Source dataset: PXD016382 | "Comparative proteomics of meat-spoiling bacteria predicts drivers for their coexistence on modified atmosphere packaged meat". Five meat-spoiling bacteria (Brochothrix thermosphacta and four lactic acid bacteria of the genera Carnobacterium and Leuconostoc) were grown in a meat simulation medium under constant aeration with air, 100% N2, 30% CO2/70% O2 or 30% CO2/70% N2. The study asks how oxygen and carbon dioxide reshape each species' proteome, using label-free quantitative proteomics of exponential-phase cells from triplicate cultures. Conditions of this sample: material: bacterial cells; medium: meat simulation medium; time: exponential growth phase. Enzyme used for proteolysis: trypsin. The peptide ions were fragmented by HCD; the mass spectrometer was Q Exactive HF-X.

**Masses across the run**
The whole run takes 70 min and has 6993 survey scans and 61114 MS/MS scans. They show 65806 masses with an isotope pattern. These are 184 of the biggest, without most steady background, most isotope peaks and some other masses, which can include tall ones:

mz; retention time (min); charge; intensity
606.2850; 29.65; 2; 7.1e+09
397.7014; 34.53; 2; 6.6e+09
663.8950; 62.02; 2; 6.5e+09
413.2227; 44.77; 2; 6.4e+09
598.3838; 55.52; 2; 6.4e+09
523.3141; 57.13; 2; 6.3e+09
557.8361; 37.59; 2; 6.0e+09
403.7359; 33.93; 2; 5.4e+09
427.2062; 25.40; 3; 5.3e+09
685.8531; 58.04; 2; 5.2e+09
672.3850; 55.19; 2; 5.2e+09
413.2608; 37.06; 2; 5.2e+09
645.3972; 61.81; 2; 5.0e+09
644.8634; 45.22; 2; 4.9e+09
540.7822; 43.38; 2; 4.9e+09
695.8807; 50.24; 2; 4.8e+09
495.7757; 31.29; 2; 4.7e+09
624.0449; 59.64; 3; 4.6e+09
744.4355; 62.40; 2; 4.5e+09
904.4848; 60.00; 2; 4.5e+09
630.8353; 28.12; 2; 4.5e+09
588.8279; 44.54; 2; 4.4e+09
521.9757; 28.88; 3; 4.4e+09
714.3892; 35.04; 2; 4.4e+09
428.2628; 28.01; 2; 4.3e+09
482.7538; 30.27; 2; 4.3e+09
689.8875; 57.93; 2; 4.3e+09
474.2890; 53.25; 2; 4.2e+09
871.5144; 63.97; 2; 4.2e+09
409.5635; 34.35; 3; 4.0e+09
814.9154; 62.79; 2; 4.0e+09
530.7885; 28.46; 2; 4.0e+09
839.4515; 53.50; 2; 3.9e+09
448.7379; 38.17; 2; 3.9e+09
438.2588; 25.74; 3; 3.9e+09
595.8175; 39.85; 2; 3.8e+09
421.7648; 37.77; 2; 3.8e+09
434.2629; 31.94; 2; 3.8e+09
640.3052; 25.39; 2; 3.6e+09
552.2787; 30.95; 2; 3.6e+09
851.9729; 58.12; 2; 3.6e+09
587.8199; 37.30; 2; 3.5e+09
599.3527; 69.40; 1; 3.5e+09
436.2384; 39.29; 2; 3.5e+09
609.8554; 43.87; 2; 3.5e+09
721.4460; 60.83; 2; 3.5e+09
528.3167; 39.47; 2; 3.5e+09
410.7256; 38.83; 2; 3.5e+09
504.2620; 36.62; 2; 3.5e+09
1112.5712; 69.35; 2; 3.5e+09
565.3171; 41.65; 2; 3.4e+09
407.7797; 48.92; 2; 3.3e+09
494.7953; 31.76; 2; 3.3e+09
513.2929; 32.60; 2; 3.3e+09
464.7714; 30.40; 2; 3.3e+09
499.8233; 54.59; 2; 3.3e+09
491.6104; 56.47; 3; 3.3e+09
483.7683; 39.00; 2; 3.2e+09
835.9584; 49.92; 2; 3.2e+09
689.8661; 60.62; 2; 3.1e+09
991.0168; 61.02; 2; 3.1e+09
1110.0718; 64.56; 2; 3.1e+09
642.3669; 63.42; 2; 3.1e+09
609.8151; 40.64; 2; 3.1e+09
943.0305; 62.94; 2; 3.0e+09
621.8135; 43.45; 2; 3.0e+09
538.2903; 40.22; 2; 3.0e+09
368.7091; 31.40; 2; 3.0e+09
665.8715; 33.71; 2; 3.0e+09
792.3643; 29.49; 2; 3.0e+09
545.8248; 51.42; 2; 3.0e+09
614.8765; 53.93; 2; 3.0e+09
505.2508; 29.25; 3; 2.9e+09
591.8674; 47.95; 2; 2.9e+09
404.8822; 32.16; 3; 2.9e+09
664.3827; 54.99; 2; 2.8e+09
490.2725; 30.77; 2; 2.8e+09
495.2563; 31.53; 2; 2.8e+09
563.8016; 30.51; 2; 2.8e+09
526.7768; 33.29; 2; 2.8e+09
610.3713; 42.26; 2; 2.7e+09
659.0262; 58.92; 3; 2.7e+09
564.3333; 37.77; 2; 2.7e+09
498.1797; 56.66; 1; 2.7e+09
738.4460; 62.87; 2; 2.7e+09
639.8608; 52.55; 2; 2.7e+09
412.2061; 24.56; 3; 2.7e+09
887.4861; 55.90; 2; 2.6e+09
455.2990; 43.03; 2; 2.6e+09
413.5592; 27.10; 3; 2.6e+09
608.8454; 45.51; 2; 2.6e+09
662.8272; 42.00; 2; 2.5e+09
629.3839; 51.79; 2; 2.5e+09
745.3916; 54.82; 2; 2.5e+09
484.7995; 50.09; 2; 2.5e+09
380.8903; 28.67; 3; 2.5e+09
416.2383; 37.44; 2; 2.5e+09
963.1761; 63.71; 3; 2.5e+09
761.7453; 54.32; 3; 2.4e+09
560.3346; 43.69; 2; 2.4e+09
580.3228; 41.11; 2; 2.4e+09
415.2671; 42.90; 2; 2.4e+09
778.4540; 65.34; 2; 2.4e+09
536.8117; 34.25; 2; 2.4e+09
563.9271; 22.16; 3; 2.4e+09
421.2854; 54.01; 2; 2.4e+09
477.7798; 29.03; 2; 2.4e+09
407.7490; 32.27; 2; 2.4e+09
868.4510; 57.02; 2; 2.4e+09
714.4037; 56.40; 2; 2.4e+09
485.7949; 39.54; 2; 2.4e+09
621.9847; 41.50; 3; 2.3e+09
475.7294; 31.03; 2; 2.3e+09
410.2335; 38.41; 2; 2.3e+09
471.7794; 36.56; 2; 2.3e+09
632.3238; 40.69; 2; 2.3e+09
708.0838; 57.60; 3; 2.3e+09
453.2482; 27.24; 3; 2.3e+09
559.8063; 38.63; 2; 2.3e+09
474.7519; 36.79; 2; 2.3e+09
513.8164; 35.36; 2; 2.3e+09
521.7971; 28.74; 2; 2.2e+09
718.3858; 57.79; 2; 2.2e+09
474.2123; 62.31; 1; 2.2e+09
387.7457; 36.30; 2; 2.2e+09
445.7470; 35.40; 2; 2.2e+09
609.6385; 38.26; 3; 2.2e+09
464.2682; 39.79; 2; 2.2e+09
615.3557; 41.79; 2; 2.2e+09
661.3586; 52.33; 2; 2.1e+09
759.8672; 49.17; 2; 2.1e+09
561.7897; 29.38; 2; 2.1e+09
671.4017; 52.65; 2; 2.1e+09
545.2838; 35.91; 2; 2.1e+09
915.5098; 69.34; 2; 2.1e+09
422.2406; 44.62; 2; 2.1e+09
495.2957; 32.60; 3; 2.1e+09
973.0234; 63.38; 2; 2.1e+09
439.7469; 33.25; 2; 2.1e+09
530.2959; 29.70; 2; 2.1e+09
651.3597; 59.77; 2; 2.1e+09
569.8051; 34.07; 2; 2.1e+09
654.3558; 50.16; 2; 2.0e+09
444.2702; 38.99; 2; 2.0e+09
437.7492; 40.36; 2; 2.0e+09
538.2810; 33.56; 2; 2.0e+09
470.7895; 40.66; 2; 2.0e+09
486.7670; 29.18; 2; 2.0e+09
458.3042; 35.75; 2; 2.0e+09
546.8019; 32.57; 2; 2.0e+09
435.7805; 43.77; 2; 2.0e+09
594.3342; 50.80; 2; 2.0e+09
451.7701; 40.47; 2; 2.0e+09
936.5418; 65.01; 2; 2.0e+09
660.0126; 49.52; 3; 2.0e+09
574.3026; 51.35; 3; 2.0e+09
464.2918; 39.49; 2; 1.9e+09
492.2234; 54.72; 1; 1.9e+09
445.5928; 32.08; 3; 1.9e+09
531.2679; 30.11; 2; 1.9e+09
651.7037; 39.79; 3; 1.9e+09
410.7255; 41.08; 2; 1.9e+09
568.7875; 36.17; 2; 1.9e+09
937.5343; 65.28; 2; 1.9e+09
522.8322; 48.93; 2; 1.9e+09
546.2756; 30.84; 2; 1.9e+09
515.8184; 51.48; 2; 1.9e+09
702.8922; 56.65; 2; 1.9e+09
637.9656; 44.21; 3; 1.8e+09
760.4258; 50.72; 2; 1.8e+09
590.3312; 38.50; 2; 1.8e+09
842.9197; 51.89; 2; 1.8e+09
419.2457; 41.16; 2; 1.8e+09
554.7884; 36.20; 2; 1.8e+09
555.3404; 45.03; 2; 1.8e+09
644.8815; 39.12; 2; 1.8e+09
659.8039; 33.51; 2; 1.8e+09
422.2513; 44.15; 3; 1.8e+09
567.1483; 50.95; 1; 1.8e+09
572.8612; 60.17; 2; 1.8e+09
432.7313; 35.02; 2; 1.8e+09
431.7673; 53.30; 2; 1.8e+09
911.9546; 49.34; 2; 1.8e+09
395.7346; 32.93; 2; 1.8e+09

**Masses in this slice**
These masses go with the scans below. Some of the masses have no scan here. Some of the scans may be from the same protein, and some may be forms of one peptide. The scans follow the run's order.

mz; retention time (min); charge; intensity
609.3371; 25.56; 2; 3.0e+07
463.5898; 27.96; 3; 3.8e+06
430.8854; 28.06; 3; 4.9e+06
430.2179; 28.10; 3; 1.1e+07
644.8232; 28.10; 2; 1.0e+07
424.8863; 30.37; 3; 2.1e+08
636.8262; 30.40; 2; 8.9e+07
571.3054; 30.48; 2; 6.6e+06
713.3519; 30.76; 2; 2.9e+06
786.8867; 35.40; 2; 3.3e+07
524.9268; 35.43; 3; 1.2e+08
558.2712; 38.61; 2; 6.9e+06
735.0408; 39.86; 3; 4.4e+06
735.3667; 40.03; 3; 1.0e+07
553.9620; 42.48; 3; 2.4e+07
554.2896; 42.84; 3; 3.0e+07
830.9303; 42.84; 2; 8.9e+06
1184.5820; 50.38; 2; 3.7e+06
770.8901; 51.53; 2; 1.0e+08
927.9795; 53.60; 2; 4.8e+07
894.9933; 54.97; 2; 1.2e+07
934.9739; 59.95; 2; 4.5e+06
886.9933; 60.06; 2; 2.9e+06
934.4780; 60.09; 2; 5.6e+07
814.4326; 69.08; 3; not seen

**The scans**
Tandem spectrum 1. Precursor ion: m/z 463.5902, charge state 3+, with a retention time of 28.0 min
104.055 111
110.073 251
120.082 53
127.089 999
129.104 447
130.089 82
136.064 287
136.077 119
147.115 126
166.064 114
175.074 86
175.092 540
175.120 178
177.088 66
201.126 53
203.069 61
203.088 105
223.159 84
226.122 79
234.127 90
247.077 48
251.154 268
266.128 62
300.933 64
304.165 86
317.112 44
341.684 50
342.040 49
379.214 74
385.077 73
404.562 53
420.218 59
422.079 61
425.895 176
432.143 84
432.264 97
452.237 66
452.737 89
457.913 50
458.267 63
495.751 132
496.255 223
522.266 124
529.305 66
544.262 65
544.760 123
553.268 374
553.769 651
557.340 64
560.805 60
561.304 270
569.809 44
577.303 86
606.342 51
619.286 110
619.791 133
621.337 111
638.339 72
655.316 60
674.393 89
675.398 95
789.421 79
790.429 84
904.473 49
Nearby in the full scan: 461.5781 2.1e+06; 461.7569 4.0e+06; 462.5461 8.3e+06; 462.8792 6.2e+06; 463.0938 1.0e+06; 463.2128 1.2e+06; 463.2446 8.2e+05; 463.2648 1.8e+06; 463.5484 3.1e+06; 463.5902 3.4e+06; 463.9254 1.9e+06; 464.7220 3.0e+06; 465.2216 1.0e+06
Annotated peaks:
  147.115 y(1)
  522.266 y(4)
  621.337 y(5)
  569.809 y(9)^2
  638.339 y(10)^2
  425.895 y(10)^3
  251.154 b(2)
  379.214 b(3)
  129.104 y(1)-H2O
  130.089 y(1)-NH3
  458.267 y(4)-CH4SO
  557.340 y(5)-CH4SO
  560.805 y(9)-H2O^2
  606.342 y(10)-CH4SO^2
  223.159 a(2)
  457.913 precursor-NH3^3
  104.055 Imm-M
  110.073 Imm-H
  120.082 Imm-F
Candidates, best first:
* LHQFNKVEM[Oxidation]VK - secure
From: Serine--tRNA ligase (serS, A0A2R8A418)

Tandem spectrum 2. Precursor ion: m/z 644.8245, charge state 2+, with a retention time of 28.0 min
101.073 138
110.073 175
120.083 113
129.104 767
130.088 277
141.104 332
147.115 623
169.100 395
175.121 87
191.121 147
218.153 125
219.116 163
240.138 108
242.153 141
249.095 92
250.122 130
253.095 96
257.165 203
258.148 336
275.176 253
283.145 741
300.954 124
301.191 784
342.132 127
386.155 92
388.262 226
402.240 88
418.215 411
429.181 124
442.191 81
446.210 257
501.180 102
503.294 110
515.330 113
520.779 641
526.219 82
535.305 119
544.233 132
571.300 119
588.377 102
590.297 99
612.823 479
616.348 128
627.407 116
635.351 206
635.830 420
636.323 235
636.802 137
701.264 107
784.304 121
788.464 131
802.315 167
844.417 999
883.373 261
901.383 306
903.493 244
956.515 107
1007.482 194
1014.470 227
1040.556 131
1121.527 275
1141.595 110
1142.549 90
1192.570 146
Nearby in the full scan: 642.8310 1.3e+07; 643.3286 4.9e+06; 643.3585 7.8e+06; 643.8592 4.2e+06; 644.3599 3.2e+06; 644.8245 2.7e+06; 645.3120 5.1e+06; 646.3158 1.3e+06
Annotated peaks:
  147.115 y(1)
  275.176 y(2)
  388.262 y(3)
  588.377 y(5)
  788.464 y(7)
  903.493 y(8)
  1040.556 y(9)
  520.779 y(9)^2
  1141.595 y(10)
  571.300 y(10)^2
  249.095 b(2)
  386.155 b(3)
  501.180 b(4)
  701.264 b(6)
  802.315 b(7)
  901.383 b(8)
  1014.470 b(9)
  129.104 y(1)-H2O
  130.088 y(1)-NH3
  257.165 y(2)-H2O
  258.148 y(2)-NH3
  342.132 b(6)-H2O^2
  784.304 b(7)-H2O
  883.373 b(8)-H2O
  442.191 b(8)-H2O^2
  612.823 precursor-CH4SO^2
  101.073 Imm-Q
  110.073 Imm-H
Candidates, best first:
* M[Oxidation]THDAETVLQK - secure
From: Serine--tRNA ligase (serS, A0A2R8A418)

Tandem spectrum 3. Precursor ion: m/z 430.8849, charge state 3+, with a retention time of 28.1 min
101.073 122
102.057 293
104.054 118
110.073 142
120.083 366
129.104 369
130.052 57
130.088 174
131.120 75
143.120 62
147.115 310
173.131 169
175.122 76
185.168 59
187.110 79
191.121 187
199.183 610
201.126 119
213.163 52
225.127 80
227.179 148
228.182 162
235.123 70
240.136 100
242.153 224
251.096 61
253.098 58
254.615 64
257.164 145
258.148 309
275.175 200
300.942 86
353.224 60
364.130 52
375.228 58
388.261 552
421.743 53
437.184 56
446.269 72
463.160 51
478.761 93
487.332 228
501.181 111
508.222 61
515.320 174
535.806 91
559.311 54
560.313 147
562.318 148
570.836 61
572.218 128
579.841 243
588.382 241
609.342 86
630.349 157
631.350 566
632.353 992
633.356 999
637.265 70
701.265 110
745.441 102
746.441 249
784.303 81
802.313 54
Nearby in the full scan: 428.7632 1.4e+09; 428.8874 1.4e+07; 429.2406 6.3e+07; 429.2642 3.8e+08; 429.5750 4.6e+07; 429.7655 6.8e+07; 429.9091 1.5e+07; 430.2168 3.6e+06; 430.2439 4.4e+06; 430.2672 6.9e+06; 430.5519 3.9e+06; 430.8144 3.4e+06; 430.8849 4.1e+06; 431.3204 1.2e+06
Annotated peaks:
  147.115 y(1)
  275.175 y(2)
  388.261 y(3)
  487.332 y(4)
  588.382 y(5)
  501.181 b(4)
  251.096 b(4)^2
  572.218 b(5)
  701.265 b(6)
  802.313 b(7)
  129.104 y(1)-H2O
  130.088 y(1)-NH3
  257.164 y(2)-H2O
  258.148 y(2)-NH3
  437.184 b(4)-CH4SO
  508.222 b(5)-CH4SO
  637.265 b(6)-CH4SO
  784.303 b(7)-H2O
  101.073 Imm-Q
  102.057 Imm-E
  104.054 Imm-M
  110.073 Imm-H
Candidates, best first:
* M[Oxidation]THDAETVLQK isolated at M+2 - probable
* MTH[Oxidation]DAETVLQK isolated at M+2 - outside chance
From: Serine--tRNA ligase (serS, A0A2R8A418)

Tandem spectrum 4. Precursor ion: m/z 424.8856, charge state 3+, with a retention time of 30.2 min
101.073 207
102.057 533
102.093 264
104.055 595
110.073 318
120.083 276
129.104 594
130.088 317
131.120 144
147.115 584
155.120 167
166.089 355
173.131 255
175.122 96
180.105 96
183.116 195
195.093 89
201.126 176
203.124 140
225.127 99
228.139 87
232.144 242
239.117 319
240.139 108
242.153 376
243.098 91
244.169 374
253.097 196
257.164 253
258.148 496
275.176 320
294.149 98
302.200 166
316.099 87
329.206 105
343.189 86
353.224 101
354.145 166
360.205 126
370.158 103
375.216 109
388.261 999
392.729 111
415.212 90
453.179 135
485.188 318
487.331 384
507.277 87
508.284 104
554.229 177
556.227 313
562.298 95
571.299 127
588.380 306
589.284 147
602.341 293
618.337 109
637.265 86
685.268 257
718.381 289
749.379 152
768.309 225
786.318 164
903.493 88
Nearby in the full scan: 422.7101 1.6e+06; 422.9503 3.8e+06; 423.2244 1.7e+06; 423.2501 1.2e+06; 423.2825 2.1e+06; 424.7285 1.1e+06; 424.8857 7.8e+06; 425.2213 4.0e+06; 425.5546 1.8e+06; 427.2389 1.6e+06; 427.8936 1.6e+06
Compared with scan 2, this peptide measures about 16.00 Da lighter. Shared peaks include scan 2's y(1), y(2), y(3), y(5), y(8) and y(10)^2. Moved by the same mass: that scan's b(3) to 370.158, b(4) to 485.188, b(6) to 685.268, b(7) to 786.318.
Annotated peaks:
  147.115 y(1)
  275.176 y(2)
  388.261 y(3)
  487.331 y(4)
  244.169 y(4)^2
  588.380 y(5)
  903.493 y(8)
  571.299 y(10)^2
  370.158 b(3)
  485.188 b(4)
  243.098 b(4)^2
  556.227 b(5)
  685.268 b(6)
  786.318 b(7)
  129.104 y(1)-H2O
  130.088 y(1)-NH3
  257.164 y(2)-H2O
  258.148 y(2)-NH3
  562.298 y(10)-H2O^2
  768.309 b(7)-H2O
  173.131 internal TV-CO
  183.116 internal TV-H2O
  201.126 internal TV
  239.117 internal TH
  242.153 internal LQ
  253.097 internal HD
  354.145 internal THD
  453.179 internal HDAE
  101.073 Imm-Q
  102.057 Imm-E
  104.055 Imm-M
  110.073 Imm-H
Candidates, best first:
* MTHDAETVLQK - secure
From: Serine--tRNA ligase (serS, A0A2R8A418)

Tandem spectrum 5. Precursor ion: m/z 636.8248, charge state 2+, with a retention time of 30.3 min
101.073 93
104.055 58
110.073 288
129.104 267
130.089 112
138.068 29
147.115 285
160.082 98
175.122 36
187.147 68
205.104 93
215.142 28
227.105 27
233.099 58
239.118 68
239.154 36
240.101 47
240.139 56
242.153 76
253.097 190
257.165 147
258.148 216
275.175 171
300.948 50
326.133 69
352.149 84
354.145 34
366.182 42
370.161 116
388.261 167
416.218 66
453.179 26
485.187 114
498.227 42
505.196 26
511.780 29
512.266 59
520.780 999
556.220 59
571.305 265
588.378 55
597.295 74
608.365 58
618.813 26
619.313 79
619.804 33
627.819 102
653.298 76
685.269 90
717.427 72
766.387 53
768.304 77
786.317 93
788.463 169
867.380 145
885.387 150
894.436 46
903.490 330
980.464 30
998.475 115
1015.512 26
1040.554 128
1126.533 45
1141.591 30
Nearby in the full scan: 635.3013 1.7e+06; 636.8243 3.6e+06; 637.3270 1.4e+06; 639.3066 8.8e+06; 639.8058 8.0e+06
Same neutral mass as scan 4, at another charge and at about the same time. The peaks in common include that scan's b(6), b(7), y(1), y(2), y(3), y(5), y(8) and y(10)^2.
Annotated peaks:
  147.115 y(1)
  275.175 y(2)
  388.261 y(3)
  588.378 y(5)
  717.427 y(6)
  788.463 y(7)
  903.490 y(8)
  1040.554 y(9)
  520.780 y(9)^2
  1141.591 y(10)
  571.305 y(10)^2
  233.099 b(2)
  370.161 b(3)
  485.187 b(4)
  556.220 b(5)
  685.269 b(6)
  786.317 b(7)
  885.387 b(8)
  998.475 b(9)
  1126.533 b(10)
  129.104 y(1)-H2O
  130.089 y(1)-NH3
  257.165 y(2)-H2O
  258.148 y(2)-NH3
  511.780 y(9)-H2O^2
  512.266 y(9)-NH3^2
  352.149 b(3)-H2O
  768.304 b(7)-H2O
  867.380 b(8)-H2O
  980.464 b(9)-H2O
  205.104 a(2)
  627.819 precursor-H2O^2
  239.118 internal TH
  242.153 internal LQ
  253.097 internal HD
  354.145 internal THD
  453.179 internal HDAE
  101.073 Imm-Q
  104.055 Imm-M
  110.073 Imm-H
Candidates, best first:
* MTHDAETVLQK - secure
From: Serine--tRNA ligase (serS, A0A2R8A418)

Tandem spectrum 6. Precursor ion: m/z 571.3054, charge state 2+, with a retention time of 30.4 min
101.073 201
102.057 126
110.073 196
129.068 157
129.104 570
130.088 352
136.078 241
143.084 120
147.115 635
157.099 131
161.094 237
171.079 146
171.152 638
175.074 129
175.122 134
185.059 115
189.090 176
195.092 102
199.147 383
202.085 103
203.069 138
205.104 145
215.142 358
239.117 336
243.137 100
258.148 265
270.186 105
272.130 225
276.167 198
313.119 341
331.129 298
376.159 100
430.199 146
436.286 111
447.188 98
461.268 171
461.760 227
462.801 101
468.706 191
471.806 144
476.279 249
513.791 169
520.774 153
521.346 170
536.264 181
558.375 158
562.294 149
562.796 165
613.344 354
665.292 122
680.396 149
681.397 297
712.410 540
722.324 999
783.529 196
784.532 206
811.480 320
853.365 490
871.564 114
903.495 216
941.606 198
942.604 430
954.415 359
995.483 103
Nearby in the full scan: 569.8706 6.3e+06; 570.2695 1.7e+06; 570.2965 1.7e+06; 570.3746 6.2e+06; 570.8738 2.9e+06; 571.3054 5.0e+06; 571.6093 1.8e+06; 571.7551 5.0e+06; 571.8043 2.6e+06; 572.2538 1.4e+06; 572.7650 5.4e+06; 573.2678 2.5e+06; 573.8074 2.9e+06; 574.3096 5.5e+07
Annotated peaks:
  147.115 y(1)
  903.495 y(8)
  520.774 y(9)^2
  239.117 b(2)
  995.483 b(9)
  129.104 y(1)-H2O
  130.088 y(1)-NH3
  258.148 y(2)-NH3
  562.294 precursor-H2O^2
  562.796 precursor-NH3^2
  101.073 Imm-Q
  102.057 Imm-E
  110.073 Imm-H
Candidates, best first:
* THDAETVLQK - outside chance
From: Serine--tRNA ligase (serS, A0A2R8A418), if the peptide is right

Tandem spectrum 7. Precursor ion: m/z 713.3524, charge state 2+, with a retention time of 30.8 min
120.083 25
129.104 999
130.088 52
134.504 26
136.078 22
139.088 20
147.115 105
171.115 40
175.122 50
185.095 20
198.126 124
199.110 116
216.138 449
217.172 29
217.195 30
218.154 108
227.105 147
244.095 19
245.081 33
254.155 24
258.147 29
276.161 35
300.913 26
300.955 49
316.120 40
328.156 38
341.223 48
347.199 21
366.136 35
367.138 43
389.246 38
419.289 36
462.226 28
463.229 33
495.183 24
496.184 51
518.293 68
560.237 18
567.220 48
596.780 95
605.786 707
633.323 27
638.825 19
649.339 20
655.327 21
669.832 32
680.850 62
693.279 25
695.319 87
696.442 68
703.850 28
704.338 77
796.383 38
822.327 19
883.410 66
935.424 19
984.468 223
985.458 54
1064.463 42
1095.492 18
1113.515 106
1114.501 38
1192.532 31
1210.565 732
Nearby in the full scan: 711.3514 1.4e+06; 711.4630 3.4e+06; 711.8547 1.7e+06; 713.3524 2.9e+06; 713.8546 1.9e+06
Annotated peaks:
  147.115 y(1)
  276.161 y(2)
  389.246 y(3)
  518.293 y(4)
  633.323 y(5)
  796.383 y(6)
  883.410 y(7)
  984.468 y(8)
  1113.515 y(9)
  1210.565 y(10)
  605.786 y(10)^2
  669.832 y(11)^2
  216.138 b(2)
  129.104 y(1)-H2O
  130.088 y(1)-NH3
  258.147 y(2)-H2O
  1095.492 y(9)-H2O
  596.780 y(10)-H2O^2
  198.126 b(2)-H2O
  199.110 b(2)-NH3
  227.105 internal PE
  245.081 internal DE
  328.156 internal PET
  366.136 internal SYD
  495.183 internal SYDE
  693.279 internal PETSYD
  136.078 Imm-Y
Candidates, best first:
* SKPETSYDELEK - secure
From: Serine--tRNA ligase (serS, A0A2R8A418)

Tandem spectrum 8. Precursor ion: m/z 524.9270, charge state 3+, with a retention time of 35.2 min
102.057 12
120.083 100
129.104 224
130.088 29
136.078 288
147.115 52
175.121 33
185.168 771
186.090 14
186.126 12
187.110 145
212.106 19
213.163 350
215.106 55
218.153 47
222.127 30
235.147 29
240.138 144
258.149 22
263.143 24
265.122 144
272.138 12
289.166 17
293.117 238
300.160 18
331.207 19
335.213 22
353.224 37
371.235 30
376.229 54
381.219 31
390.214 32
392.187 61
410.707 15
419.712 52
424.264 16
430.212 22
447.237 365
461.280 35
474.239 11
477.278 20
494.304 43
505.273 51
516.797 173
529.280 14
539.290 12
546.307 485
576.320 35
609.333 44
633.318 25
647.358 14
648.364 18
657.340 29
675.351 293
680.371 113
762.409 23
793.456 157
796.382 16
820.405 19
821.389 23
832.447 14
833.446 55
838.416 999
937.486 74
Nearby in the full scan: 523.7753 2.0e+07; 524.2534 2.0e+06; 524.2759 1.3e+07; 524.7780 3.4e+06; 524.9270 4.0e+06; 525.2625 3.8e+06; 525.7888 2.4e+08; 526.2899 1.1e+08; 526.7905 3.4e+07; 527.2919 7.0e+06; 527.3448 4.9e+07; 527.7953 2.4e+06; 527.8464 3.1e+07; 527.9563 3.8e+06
Against scan 7, this peptide measures about 147.07 Da heavier. Shared peaks include that scan's y(1), y(5) and y(6).
Annotated peaks:
  147.115 y(1)
  633.318 y(5)
  796.382 y(6)
  130.088 y(1)-NH3
  258.149 y(2)-H2O
  371.235 y(3)-H2O
  335.213 a(3)
  120.083 Imm-F
  136.078 Imm-Y
Candidates, best first:
* FSKPETSYDELEK - probable
From: Serine--tRNA ligase (serS, A0A2R8A418)

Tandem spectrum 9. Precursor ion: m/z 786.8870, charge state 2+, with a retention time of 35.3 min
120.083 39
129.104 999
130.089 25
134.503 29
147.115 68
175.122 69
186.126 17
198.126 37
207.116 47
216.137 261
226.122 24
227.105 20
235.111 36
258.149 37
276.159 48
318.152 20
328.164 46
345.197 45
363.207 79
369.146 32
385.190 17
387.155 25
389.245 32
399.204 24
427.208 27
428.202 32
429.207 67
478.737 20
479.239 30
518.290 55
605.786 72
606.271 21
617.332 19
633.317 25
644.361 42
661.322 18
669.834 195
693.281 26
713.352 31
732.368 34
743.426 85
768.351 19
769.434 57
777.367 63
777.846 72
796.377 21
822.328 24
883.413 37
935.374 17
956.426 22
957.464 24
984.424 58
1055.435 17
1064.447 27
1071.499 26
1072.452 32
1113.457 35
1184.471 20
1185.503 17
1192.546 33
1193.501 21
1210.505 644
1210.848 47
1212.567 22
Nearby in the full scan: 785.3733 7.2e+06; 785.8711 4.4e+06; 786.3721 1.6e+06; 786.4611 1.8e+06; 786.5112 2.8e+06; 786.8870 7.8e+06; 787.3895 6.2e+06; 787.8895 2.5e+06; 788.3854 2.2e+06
Same neutral mass as scan 8, at another charge and at about the same time. The peaks in common include scan 8's y(1), y(5) and y(6).
Annotated peaks:
  147.115 y(1)
  276.159 y(2)
  389.245 y(3)
  518.290 y(4)
  633.317 y(5)
  796.377 y(6)
  883.413 y(7)
  605.786 y(10)^2
  669.834 y(11)^2
  713.352 y(12)^2
  235.111 b(2)
  363.207 b(3)
  129.104 y(1)-H2O
  130.089 y(1)-NH3
  258.149 y(2)-H2O
  1192.546 y(10)-H2O
  661.322 y(11)-NH3^2
  345.197 b(3)-H2O
  207.116 a(2)
  693.281 internal PETSYD
  120.083 Imm-F
Candidates, best first:
* FSKPETSYDELEK - secure
From: Serine--tRNA ligase (serS, A0A2R8A418)

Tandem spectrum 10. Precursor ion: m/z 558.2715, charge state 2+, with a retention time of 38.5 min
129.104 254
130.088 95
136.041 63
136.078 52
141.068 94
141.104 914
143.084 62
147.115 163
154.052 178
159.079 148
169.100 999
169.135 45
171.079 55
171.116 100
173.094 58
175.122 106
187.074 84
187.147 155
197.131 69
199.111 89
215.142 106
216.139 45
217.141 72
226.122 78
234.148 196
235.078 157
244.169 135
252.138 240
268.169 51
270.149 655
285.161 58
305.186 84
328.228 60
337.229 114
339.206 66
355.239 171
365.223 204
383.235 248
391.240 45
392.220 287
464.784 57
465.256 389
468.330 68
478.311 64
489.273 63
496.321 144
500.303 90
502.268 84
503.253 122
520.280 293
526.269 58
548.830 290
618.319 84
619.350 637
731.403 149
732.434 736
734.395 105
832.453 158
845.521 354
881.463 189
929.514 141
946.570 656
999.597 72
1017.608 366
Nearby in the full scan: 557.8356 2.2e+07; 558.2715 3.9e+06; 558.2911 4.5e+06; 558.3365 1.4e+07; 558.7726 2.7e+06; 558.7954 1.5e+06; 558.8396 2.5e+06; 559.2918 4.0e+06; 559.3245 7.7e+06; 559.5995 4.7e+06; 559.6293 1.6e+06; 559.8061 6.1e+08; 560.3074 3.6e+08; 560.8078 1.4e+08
Annotated peaks:
  147.115 y(1)
  244.169 y(2)
  391.240 y(3)
  734.395 y(7)
  881.463 y(8)
  235.078 b(2)
  129.104 y(1)-H2O
  130.088 y(1)-NH3
  502.268 y(4)-NH3
  171.079 b(2)-CH4SO
  526.269 precursor-CH4SO^2
Candidates, best first:
* SM[Oxidation]FGTGQFPK - probable
From: Serine--tRNA ligase (serS, A0A2R8A418)
Probable co-eluting peptide: GEPTLELNDK, charge 2, m/z 558.29; its peaks: b(2) 187.074, y(4) 489.273, y(5) 618.319, y(6) 731.403, y(7) 832.453

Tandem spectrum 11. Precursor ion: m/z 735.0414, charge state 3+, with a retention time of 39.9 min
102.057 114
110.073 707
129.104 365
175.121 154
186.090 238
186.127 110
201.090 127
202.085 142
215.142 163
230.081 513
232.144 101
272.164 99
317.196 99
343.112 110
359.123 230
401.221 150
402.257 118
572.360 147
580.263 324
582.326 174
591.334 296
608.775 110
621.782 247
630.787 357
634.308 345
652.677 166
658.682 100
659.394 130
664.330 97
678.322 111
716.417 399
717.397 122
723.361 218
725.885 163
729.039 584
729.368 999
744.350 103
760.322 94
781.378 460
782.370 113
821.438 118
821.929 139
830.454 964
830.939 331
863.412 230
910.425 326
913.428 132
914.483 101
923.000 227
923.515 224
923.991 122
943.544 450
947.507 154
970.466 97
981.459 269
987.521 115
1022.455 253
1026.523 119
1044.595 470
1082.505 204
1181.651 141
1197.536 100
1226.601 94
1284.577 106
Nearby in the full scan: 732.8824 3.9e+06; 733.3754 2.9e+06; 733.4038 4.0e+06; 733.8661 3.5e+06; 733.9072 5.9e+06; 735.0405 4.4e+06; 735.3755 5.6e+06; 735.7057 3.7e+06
Annotated peaks:
  175.121 y(1)
  232.144 y(2)
  572.360 y(6)
  659.394 y(7)
  716.417 y(8)
  830.454 y(9)
  943.544 y(10)
  1044.595 y(11)
  1181.651 y(12)
  591.334 y(12)^2
  923.000 y(18)^2
  987.521 y(19)^2
  658.682 y(19)^3
  230.081 b(2)
  359.123 b(3)
  760.322 b(7)
  1022.455 b(9)
  580.263 b(10)^2
  630.787 b(11)^2
  744.350 b(13)^2
  582.326 y(12)-H2O^2
  821.438 y(16)-H2O^2
  821.929 y(16)-NH3^2
  914.483 y(18)-NH3^2
  621.782 b(11)-H2O^2
  678.322 b(12)-H2O^2
  202.085 a(2)
  729.039 precursor-H2O^3
  729.368 precursor-NH3^3
  186.127 internal GK
  215.142 internal TL
  102.057 Imm-E
  110.073 Imm-H
Candidates, best first:
* NDEGKTDYVHTLNGSGLAVGR - secure
From: Serine--tRNA ligase (serS, A0A2R8A418)

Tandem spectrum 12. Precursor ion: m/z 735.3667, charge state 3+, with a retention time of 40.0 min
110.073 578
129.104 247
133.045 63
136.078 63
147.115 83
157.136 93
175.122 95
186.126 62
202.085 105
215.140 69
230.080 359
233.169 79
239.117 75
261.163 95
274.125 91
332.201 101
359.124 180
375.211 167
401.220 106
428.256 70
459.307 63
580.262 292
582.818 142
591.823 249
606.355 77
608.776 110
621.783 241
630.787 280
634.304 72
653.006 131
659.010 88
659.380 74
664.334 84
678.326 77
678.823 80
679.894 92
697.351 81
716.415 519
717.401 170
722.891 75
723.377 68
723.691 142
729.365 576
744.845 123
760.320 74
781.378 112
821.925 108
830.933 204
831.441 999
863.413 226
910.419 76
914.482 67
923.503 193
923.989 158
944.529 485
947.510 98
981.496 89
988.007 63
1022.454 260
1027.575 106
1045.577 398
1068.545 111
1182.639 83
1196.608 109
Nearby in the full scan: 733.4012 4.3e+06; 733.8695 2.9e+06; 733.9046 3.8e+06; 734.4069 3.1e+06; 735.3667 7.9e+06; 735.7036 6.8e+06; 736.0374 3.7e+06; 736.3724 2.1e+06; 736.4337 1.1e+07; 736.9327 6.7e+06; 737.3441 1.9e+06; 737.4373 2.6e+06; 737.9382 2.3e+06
Against scan 11, this peptide measures about 0.98 Da heavier. Recurring here: scan 11's b(2), b(3), b(7), b(9), b(10)^2, b(11)^2, y(1) and y(8). Shifted by that mass, divided by the ion's charge: that scan's b(13)^2 to 744.845, y(9) to 831.441, y(10) to 944.529, y(11) to 1045.577, y(12) to 1182.639.
Annotated peaks:
  175.122 y(1)
  716.415 y(8)
  831.441 y(9)
  944.529 y(10)
  1045.577 y(11)
  1182.639 y(12)
  591.823 y(12)^2
  722.891 y(14)^2
  830.933 y(16)^2
  988.007 y(19)^2
  659.010 y(19)^3
  697.351 y(20)^3
  230.080 b(2)
  359.124 b(3)
  760.320 b(7)
  1022.454 b(9)
  580.262 b(10)^2
  630.787 b(11)^2
  744.845 b(13)^2
  1027.575 y(11)-H2O
  582.818 y(12)-H2O^2
  821.925 y(16)-H2O^2
  914.482 y(18)-H2O^2
  621.783 b(11)-H2O^2
  678.326 b(12)-H2O^2
  678.823 b(12)-NH3^2
  202.085 a(2)
  729.365 precursor-H2O^3
  186.126 internal GK
  215.140 internal TL
  239.117 internal HT
  110.073 Imm-H
  136.078 Imm-Y
Candidates, best first:
* NDEGKTDYVHTLN[Deamidated]GSGLAVGR - secure
From: Serine--tRNA ligase (serS, A0A2R8A418)

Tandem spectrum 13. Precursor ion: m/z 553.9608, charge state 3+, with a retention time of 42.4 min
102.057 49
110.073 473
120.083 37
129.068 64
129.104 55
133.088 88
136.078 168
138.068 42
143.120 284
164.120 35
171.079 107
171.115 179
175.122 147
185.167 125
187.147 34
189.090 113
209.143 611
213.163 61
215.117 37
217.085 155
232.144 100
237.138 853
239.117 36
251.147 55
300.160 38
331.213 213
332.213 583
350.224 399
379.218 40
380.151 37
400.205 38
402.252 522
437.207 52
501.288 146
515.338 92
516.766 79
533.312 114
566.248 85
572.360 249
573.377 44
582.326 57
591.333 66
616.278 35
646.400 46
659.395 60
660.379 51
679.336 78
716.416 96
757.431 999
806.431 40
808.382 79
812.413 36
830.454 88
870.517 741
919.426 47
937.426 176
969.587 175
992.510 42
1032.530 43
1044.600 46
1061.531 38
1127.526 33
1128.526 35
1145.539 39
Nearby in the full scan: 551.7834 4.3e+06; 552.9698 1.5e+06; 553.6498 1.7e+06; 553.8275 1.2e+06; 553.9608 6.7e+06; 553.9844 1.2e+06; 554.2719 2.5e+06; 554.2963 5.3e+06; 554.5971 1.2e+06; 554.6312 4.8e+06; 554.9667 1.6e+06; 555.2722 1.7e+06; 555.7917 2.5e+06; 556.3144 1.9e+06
Compared with scan 11, the neutral mass is about 543.24 Da lighter. Shared peaks include that scan's y(1), y(2), y(6), y(7), y(8), y(9), y(11) and y(12)^2. Shifted by that mass: scan 11's b(7) to 217.085 (b(2) here).
Annotated peaks:
  175.122 y(1)
  232.144 y(2)
  331.213 y(3)
  402.252 y(4)
  515.338 y(5)
  572.360 y(6)
  659.395 y(7)
  716.416 y(8)
  830.454 y(9)
  1044.600 y(11)
  591.333 y(12)^2
  217.085 b(2)
  380.151 b(3)
  616.278 b(5)
  1145.539 b(11)
  215.117 y(2)-NH3
  582.326 y(12)-H2O^2
  812.413 b(7)-H2O
  1127.526 b(11)-H2O
  189.090 a(2)
  400.205 internal YVH
  110.073 Imm-H
  136.078 Imm-Y
  1128.526 b(11)-H2O 13C
Candidates, best first:
* TDYVHTLNGSGLAVGR - secure
From: Serine--tRNA ligase (serS, A0A2R8A418)
Probable co-eluting peptide: AVEEIEMMR, charge 2, m/z 554.27; its peaks: b(2) 171.115, b(3) 300.160, y(3) 437.207, y(4) 566.248, y(5) 679.336, y(6) 808.382, y(7) 937.426

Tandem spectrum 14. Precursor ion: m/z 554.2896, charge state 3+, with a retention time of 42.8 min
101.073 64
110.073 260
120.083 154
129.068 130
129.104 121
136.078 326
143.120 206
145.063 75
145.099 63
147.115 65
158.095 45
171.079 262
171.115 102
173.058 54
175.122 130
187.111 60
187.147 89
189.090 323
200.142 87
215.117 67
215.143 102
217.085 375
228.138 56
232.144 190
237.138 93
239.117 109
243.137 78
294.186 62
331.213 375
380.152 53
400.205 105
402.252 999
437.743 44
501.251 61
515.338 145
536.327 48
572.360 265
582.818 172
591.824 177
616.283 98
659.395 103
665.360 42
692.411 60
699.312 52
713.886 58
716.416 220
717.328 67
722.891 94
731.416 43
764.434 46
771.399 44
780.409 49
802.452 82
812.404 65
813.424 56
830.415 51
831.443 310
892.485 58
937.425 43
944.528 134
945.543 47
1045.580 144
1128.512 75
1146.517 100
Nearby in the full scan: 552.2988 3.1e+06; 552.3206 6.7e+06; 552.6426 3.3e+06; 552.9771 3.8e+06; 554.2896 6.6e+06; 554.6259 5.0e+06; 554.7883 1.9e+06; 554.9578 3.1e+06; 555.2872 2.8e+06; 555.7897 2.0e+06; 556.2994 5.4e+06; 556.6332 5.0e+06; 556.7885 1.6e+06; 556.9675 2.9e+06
Relative to scan 13, this peptide measures about 0.99 Da heavier. The peaks in common include that scan's y(1), y(2), y(3), y(4), y(5), y(6), y(7) and y(8). Shifted by that mass, divided by the ion's charge: that scan's b(11) to 1146.517, y(9) to 831.443, y(11) to 1045.580, y(12)^2 to 591.824.
Annotated peaks:
  175.122 y(1)
  232.144 y(2)
  331.213 y(3)
  402.252 y(4)
  515.338 y(5)
  572.360 y(6)
  659.395 y(7)
  716.416 y(8)
  831.443 y(9)
  944.528 y(10)
  1045.580 y(11)
  591.824 y(12)^2
  722.891 y(14)^2
  780.409 y(15)^2
  217.085 b(2)
  380.152 b(3)
  616.283 b(5)
  717.328 b(6)
  830.415 b(7)
  1146.517 b(11)
  158.095 y(1)-NH3
  215.117 y(2)-NH3
  582.818 y(12)-H2O^2
  713.886 y(14)-H2O^2
  771.399 y(15)-H2O^2
  812.404 b(7)-H2O
  1128.512 b(11)-H2O
  189.090 a(2)
  143.120 internal GL-CO
  145.063 internal GS
  171.115 internal GL
  173.058 internal N[Deamidated]G
  187.147 internal TL-CO
  215.143 internal TL
  228.138 internal AVG
  237.138 internal VH
  239.117 internal HT
  400.205 internal YVH
  501.251 internal YVHT
  110.073 Imm-H
  136.078 Imm-Y
Candidates, best first:
* TDYVHTLN[Deamidated]GSGLAVGR - secure
From: Serine--tRNA ligase (serS, A0A2R8A418)

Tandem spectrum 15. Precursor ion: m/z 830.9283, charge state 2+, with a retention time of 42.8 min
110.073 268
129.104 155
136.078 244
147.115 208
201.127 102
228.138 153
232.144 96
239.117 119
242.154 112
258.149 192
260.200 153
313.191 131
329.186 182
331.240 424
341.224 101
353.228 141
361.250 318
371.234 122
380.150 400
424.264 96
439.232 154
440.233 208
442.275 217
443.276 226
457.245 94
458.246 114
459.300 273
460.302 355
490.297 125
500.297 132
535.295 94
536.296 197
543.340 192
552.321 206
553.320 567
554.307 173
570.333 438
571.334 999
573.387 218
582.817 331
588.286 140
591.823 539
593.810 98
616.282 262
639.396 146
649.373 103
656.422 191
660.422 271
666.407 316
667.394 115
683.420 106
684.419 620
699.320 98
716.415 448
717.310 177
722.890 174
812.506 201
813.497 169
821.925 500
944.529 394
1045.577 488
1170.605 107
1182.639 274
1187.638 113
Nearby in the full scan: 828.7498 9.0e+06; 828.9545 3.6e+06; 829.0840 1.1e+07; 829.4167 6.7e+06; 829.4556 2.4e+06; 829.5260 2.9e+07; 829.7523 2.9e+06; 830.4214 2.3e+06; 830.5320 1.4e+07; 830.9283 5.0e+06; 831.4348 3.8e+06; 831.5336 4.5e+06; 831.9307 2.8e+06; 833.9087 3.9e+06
Same neutral mass as scan 14, in a different charge state and at about the same time. Shared peaks include scan 14's b(3), b(5), y(2), y(8), y(10), y(11), y(12)^2 and y(14)^2.
Annotated peaks:
  232.144 y(2)
  716.415 y(8)
  944.529 y(10)
  1045.577 y(11)
  1182.639 y(12)
  591.823 y(12)^2
  722.890 y(14)^2
  380.150 b(3)
  616.282 b(5)
  582.817 y(12)-H2O^2
  699.320 b(6)-H2O
  588.286 a(5)
  821.925 precursor-H2O^2
  228.138 internal AVG
  242.154 internal GLA
  258.149 internal SGL
  329.186 internal SGLA
  341.224 internal GLAV
  110.073 Imm-H
  136.078 Imm-Y
Candidates, best first:
* TDYVHTLN[Deamidated]GSGLAVGR - probable
From: Serine--tRNA ligase (serS, A0A2R8A418)

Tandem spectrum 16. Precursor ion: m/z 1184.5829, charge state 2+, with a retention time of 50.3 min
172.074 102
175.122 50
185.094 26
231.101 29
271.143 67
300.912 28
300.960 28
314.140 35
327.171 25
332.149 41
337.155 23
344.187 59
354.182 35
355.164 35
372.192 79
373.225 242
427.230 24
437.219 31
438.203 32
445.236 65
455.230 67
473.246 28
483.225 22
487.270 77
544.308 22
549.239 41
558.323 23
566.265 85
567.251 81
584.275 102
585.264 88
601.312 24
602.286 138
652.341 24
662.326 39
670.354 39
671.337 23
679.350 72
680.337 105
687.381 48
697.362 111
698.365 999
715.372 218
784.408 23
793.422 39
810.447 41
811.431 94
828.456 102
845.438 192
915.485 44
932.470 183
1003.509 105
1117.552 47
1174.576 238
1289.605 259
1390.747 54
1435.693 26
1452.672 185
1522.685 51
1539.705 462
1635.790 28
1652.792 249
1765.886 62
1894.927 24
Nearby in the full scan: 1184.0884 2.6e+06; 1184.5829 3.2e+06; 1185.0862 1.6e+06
Annotated peaks: -
Candidates, best first: none found

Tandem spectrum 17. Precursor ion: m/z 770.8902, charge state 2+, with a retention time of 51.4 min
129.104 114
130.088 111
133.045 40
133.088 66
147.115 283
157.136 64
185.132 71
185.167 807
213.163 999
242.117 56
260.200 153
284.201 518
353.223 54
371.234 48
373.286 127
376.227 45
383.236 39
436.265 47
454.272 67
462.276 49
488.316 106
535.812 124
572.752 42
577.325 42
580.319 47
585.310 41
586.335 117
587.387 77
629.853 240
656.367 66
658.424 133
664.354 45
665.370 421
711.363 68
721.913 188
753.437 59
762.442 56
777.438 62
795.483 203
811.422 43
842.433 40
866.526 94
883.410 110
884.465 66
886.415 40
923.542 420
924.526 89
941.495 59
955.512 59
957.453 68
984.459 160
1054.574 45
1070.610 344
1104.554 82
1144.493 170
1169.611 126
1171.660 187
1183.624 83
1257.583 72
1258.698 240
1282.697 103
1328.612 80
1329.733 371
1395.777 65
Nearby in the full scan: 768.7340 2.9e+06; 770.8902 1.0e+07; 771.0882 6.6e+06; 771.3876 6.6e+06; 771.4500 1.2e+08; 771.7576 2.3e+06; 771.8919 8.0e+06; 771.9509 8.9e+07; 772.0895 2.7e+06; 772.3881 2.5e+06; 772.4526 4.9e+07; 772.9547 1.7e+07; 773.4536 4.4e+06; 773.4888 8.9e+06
Annotated peaks:
  147.115 y(1)
  376.227 y(4)
  580.319 y(6)
  711.363 y(7)
  883.410 y(9)
  984.459 y(10)
  1144.493 y(11)
  572.752 y(11)^2
  1257.583 y(12)
  1328.612 y(13)
  213.163 b(2)
  284.201 b(3)
  129.104 y(1)-H2O
  130.088 y(1)-NH3
  185.167 a(2)
  133.045 Imm-C(cam)
Candidates, best first:
* VLALC[Carbamidomethyl]TGDMGFSAAK - secure
From: Serine--tRNA ligase (serS, A0A2R8A418)
Probable co-eluting peptide: VLASTFGAHAVDLLK, charge 2, m/z 771.45; its peaks: y(2) 260.200, b(4) 371.234, y(3) 373.286, y(4) 488.316, y(5) 587.387, y(6) 658.424, y(7) 795.483, y(8) 866.526, y(9) 923.542, b(10) 955.512, y(10) 1070.610, b(12) 1169.611, y(11) 1171.660, y(12) 1258.698, b(13) 1282.697, y(13) 1329.733, b(14) 1395.777

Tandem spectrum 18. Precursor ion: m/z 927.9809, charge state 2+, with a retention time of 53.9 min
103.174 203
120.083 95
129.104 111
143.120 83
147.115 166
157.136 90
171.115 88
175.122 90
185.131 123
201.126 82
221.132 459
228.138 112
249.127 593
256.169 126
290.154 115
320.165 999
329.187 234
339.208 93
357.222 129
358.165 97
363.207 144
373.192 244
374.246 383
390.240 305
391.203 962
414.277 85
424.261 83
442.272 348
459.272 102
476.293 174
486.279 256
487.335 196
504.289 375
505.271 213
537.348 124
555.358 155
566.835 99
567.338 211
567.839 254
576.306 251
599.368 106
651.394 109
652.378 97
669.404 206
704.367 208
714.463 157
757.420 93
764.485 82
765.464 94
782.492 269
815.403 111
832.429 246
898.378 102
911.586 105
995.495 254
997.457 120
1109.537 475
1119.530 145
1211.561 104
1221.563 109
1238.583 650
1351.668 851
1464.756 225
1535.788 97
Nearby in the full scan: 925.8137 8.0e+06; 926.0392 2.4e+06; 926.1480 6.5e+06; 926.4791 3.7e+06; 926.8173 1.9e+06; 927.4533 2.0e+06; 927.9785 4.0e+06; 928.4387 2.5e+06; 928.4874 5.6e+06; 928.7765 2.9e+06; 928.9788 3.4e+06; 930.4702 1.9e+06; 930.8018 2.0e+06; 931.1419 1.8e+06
Annotated peaks:
  147.115 y(1)
  390.240 y(4)
  505.271 y(5)
  576.306 y(6)
  704.367 y(7)
  832.429 y(8)
  995.495 y(9)
  1109.537 y(10)
  1238.583 y(11)
  1351.668 y(12)
  1464.756 y(13)
  1535.788 y(14)
  249.127 b(2)
  320.165 b(3)
  391.203 b(4)
  504.289 b(5)
  129.104 y(1)-H2O
  815.403 y(8)-NH3
  1221.563 y(11)-NH3
  373.192 b(4)-H2O
  486.279 b(5)-H2O
  599.368 b(6)-H2O
  221.132 a(2)
  363.207 a(4)
  476.293 a(5)
  157.136 internal AI-CO
  185.131 internal AI
  256.169 internal AAI
  290.154 internal FAA
  120.083 Imm-F
Candidates, best first:
* TFAAILENYQQADGSVK - secure
From: Serine--tRNA ligase (serS, A0A2R8A418)

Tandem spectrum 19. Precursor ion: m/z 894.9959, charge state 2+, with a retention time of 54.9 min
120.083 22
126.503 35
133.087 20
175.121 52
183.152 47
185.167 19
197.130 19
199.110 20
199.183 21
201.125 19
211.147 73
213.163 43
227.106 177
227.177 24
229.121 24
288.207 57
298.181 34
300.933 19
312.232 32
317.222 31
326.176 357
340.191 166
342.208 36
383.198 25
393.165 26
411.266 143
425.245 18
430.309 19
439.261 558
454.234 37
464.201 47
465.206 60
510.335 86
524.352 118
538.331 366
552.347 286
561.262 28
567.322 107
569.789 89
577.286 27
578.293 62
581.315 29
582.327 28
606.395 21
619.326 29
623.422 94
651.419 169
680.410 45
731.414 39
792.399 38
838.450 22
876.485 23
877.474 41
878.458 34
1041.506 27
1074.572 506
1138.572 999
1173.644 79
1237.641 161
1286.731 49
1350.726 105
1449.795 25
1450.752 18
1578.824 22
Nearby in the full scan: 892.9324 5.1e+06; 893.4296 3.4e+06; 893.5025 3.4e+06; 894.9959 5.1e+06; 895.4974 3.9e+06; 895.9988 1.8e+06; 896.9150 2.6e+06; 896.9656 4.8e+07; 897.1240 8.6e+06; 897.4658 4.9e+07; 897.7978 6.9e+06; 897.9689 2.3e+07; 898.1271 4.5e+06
Annotated peaks:
  175.121 y(1)
  288.207 y(2)
  731.414 y(7)
  878.458 y(8)
  1138.572 y(10)
  569.789 y(10)^2
  1237.641 y(11)
  619.326 y(11)^2
  1350.726 y(12)
  1449.795 y(13)
  838.450 y(15)^2
  211.147 b(2)
  340.191 b(3)
  439.261 b(4)
  552.347 b(5)
  651.419 b(6)
  1074.572 y(10)-CH4SO
  1173.644 y(11)-CH4SO
  1286.731 y(12)-CH4SO
  183.152 a(2)
  411.266 a(4)
  524.352 a(5)
  623.422 a(6)
  185.167 internal VL-CO
  197.130 internal VP
  199.110 internal PE-CO
  201.125 internal VT
  213.163 internal VL
  227.106 internal PE
  229.121 internal EV
  312.232 internal VLV
  326.176 internal PEV
  342.208 internal EVL
  538.331 internal PEVLV
Candidates, best first:
* IPEVLVPYM[Oxidation]GGVTEIR - secure
From: Serine--tRNA ligase (serS, A0A2R8A418)

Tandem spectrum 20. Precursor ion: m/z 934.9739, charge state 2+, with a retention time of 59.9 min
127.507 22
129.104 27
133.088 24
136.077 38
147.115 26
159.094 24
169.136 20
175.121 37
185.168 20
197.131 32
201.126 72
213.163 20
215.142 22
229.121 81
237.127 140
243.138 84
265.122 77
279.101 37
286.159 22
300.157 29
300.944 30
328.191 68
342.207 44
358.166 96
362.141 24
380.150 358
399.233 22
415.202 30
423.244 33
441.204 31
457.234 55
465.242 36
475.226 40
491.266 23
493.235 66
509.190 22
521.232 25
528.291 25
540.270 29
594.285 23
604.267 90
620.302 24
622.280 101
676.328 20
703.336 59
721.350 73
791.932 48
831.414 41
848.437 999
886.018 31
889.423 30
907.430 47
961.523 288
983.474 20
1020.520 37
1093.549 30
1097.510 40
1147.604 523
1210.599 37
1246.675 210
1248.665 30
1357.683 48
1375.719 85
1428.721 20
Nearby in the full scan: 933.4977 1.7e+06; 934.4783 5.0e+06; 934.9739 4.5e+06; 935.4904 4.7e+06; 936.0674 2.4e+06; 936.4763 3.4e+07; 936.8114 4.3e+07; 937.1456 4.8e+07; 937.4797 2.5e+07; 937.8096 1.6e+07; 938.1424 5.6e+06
Annotated peaks:
  175.121 y(1)
  423.244 y(3)
  848.437 y(7)
  961.523 y(8)
  1147.604 y(9)
  1246.675 y(10)
  1375.719 y(11)
  265.122 b(2)
  380.150 b(3)
  493.235 b(4)
  622.280 b(5)
  721.350 b(6)
  907.430 b(7)
  1020.520 b(8)
  831.414 y(7)-NH3
  362.141 b(3)-H2O
  475.226 b(4)-H2O
  604.267 b(5)-H2O
  703.336 b(6)-H2O
  889.423 b(7)-H2O
  237.127 a(2)
  465.242 a(4)
  594.285 a(5)
  201.126 internal DL-CO
  215.142 internal LE-CO
  229.121 internal DL
  243.138 internal LE
  279.101 internal YD
  286.159 internal VW
  342.207 internal LEV
  358.166 internal DLE
  415.202 internal EVW
  457.234 internal DLEV
  521.232 internal YDLE
  528.291 internal LEVW
  136.077 Imm-Y
  159.094 Imm-W
Candidates, best first:
* TYDLEVWIPAQETFR isolated at M+1 - secure
From: Serine--tRNA ligase (serS, A0A2R8A418)

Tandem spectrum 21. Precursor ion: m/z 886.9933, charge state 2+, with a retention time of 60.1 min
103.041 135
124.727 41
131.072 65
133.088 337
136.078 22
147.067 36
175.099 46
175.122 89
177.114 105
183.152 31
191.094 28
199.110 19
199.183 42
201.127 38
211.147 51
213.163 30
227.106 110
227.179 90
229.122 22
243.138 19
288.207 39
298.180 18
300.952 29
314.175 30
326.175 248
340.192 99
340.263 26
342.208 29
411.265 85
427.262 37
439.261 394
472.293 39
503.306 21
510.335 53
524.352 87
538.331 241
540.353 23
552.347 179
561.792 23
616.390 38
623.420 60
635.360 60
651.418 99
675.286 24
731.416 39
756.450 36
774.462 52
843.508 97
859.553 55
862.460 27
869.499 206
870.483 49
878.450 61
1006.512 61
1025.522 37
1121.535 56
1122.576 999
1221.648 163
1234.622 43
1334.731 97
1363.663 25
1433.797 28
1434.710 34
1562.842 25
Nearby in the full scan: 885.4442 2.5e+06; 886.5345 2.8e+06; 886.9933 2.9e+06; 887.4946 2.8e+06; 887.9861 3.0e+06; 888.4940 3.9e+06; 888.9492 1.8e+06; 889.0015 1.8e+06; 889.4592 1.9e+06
Against scan 19, this peptide measures about 16.01 Da lighter. The peaks in common include scan 19's b(2), b(3), b(4), b(5), b(6), y(1), y(2) and y(7). Shifted by that mass, divided by the ion's charge: scan 19's y(8) to 862.460, y(10) to 1122.576, y(10)^2 to 561.792, y(11) to 1221.648, y(12) to 1334.731.
Annotated peaks:
  175.122 y(1)
  288.207 y(2)
  731.416 y(7)
  862.460 y(8)
  1025.522 y(9)
  1122.576 y(10)
  561.792 y(10)^2
  1221.648 y(11)
  1334.731 y(12)
  1433.797 y(13)
  1562.842 y(14)
  211.147 b(2)
  340.192 b(3)
  439.261 b(4)
  552.347 b(5)
  651.418 b(6)
  183.152 a(2)
  411.265 a(4)
  524.352 a(5)
  623.420 a(6)
  199.110 internal PE-CO
  201.127 internal VT
  213.163 internal VL
  227.106 internal PE
  229.122 internal EV
  243.138 internal EI
  326.175 internal PEV
  342.208 internal EVL
  538.331 internal PEVLV
  136.078 Imm-Y
Candidates, best first:
* IPEVLVPYMGGVTEIR - secure
From: Serine--tRNA ligase (serS, A0A2R8A418)
Probable co-eluting peptide: ILIAELDGAGADYPLSR, charge 2, m/z 887.48; its peaks: b(2) 227.179, b(3) 340.263, y(4) 472.293, y(5) 635.360, y(8) 878.450, y(10) 1006.512, y(11) 1121.535, y(12) 1234.622, y(13) 1363.663, y(14) 1434.710

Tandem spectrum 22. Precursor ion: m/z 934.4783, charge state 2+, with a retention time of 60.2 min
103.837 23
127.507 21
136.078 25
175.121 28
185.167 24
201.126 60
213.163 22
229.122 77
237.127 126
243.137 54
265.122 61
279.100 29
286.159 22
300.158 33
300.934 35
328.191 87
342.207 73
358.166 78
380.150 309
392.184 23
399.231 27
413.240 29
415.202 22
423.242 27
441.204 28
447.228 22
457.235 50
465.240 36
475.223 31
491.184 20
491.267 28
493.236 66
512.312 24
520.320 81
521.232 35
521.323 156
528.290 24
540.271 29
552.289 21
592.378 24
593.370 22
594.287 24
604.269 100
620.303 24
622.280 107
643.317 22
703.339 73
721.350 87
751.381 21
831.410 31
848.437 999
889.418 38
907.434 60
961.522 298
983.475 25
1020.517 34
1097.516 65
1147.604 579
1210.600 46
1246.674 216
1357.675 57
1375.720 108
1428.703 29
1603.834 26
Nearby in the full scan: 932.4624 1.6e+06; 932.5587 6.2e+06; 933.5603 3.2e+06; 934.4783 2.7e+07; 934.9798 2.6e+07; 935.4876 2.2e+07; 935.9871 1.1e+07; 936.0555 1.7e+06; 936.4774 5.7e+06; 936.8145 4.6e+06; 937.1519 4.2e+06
Annotated peaks:
  175.121 y(1)
  423.242 y(3)
  552.289 y(4)
  751.381 y(6)
  848.437 y(7)
  961.522 y(8)
  1147.604 y(9)
  1246.674 y(10)
  1375.720 y(11)
  1603.834 y(13)
  265.122 b(2)
  380.150 b(3)
  493.236 b(4)
  622.280 b(5)
  721.350 b(6)
  907.434 b(7)
  1020.517 b(8)
  831.410 y(7)-NH3
  475.223 b(4)-H2O
  604.269 b(5)-H2O
  703.339 b(6)-H2O
  889.418 b(7)-H2O
  237.127 a(2)
  465.240 a(4)
  594.287 a(5)
  201.126 internal DL-CO
  229.122 internal DL
  243.137 internal LE
  279.100 internal YD
  286.159 internal VW
  342.207 internal LEV
  358.166 internal DLE
  392.184 internal YDL
  415.202 internal EVW
  457.235 internal DLEV
  521.232 internal YDLE
  528.290 internal LEVW
  136.078 Imm-Y
Candidates, best first:
* TYDLEVWIPAQETFR - secure
From: Serine--tRNA ligase (serS, A0A2R8A418)

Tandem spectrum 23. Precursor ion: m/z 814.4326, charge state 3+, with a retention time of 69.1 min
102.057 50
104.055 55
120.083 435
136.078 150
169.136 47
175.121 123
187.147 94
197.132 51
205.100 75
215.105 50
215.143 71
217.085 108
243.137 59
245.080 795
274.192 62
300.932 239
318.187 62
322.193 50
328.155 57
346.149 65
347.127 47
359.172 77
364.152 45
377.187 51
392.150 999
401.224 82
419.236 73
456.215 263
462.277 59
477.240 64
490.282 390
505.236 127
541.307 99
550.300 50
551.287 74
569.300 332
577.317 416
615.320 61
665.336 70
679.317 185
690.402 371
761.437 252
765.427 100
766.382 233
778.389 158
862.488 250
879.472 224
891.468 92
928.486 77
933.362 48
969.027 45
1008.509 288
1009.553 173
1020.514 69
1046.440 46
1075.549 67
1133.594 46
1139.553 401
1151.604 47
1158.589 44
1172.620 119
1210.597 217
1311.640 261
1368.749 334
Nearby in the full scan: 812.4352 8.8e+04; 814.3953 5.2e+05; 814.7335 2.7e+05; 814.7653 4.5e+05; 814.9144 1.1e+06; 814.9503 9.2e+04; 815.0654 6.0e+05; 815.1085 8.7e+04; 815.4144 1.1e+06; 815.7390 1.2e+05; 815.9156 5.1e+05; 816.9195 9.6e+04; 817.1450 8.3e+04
Annotated peaks:
  175.121 y(1)
  322.193 y(2)
  490.282 y(4)
  577.317 y(5)
  690.402 y(6)
  761.437 y(7)
  862.488 y(8)
  1009.553 y(9)
  1172.620 y(10)
  1368.749 y(12)
  969.027 y(17)^2
  245.080 b(2)
  392.150 b(3)
  505.236 b(4)
  217.085 a(2)
  364.152 a(3)
  477.240 a(4)
  169.136 internal PV-CO
  197.132 internal PV
  328.155 internal PTE
  456.215 internal PTEQ
  569.300 internal PTEQL
  102.057 Imm-E
  120.083 Imm-F
  136.078 Imm-Y
Candidates, best first:
* DEFIPTEQLPVYFTALSPAFR - secure
From: Serine--tRNA ligase (serS, A0A2R8A418)
Probable co-eluting peptide: FGITAMEITDEVFR, charge 2, m/z 814.91; its peaks: b(2) 205.100, b(3) 318.187, b(4) 419.236, y(5) 665.336, y(6) 766.382, y(7) 879.472, y(8) 1008.509, y(9) 1139.553, y(10) 1210.597, y(11) 1311.640

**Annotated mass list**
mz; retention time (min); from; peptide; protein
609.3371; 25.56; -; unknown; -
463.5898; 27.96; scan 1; LHQFNKVEM[Oxidation]VK; serS
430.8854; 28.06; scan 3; M[Oxidation]THDAETVLQK isolated at M+2 (site uncertain); serS
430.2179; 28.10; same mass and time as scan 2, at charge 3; M[Oxidation]THDAETVLQK; serS
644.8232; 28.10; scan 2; M[Oxidation]THDAETVLQK; serS
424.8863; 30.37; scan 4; MTHDAETVLQK; serS
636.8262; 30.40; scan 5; MTHDAETVLQK; serS
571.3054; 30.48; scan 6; THDAETVLQK (only a guess); serS, if the peptide is right
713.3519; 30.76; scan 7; SKPETSYDELEK; serS
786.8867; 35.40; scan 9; FSKPETSYDELEK; serS
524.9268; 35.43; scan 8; FSKPETSYDELEK; serS
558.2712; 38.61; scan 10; SM[Oxidation]FGTGQFPK; serS
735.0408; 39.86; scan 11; NDEGKTDYVHTLNGSGLAVGR; serS
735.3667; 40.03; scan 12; NDEGKTDYVHTLN[Deamidated]GSGLAVGR; serS
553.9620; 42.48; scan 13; TDYVHTLNGSGLAVGR; serS
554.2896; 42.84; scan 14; TDYVHTLN[Deamidated]GSGLAVGR; serS
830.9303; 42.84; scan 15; TDYVHTLN[Deamidated]GSGLAVGR; serS
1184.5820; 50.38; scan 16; unknown; -
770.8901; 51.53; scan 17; VLALC[Carbamidomethyl]TGDMGFSAAK; serS
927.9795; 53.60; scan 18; TFAAILENYQQADGSVK; serS
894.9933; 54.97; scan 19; IPEVLVPYM[Oxidation]GGVTEIR; serS
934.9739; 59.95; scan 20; TYDLEVWIPAQETFR isolated at M+1; serS
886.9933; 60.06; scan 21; IPEVLVPYMGGVTEIR; serS
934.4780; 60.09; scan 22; TYDLEVWIPAQETFR; serS
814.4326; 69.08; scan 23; DEFIPTEQLPVYFTALSPAFR; serS

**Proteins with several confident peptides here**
- Scans 1, 2, 3, 4, 5, 7, 8, 9, 10, 11, 12, 13, 14, 15, 17, 18, 19, 20, 21, 22 and 23: 12 peptides of Serine--tRNA ligase (serS, A0A2R8A418). These scans cover residues 204-213, 242-262, 278-312, 319-348 and 370-423 of its 426 residues. Scan 6 may belong here too.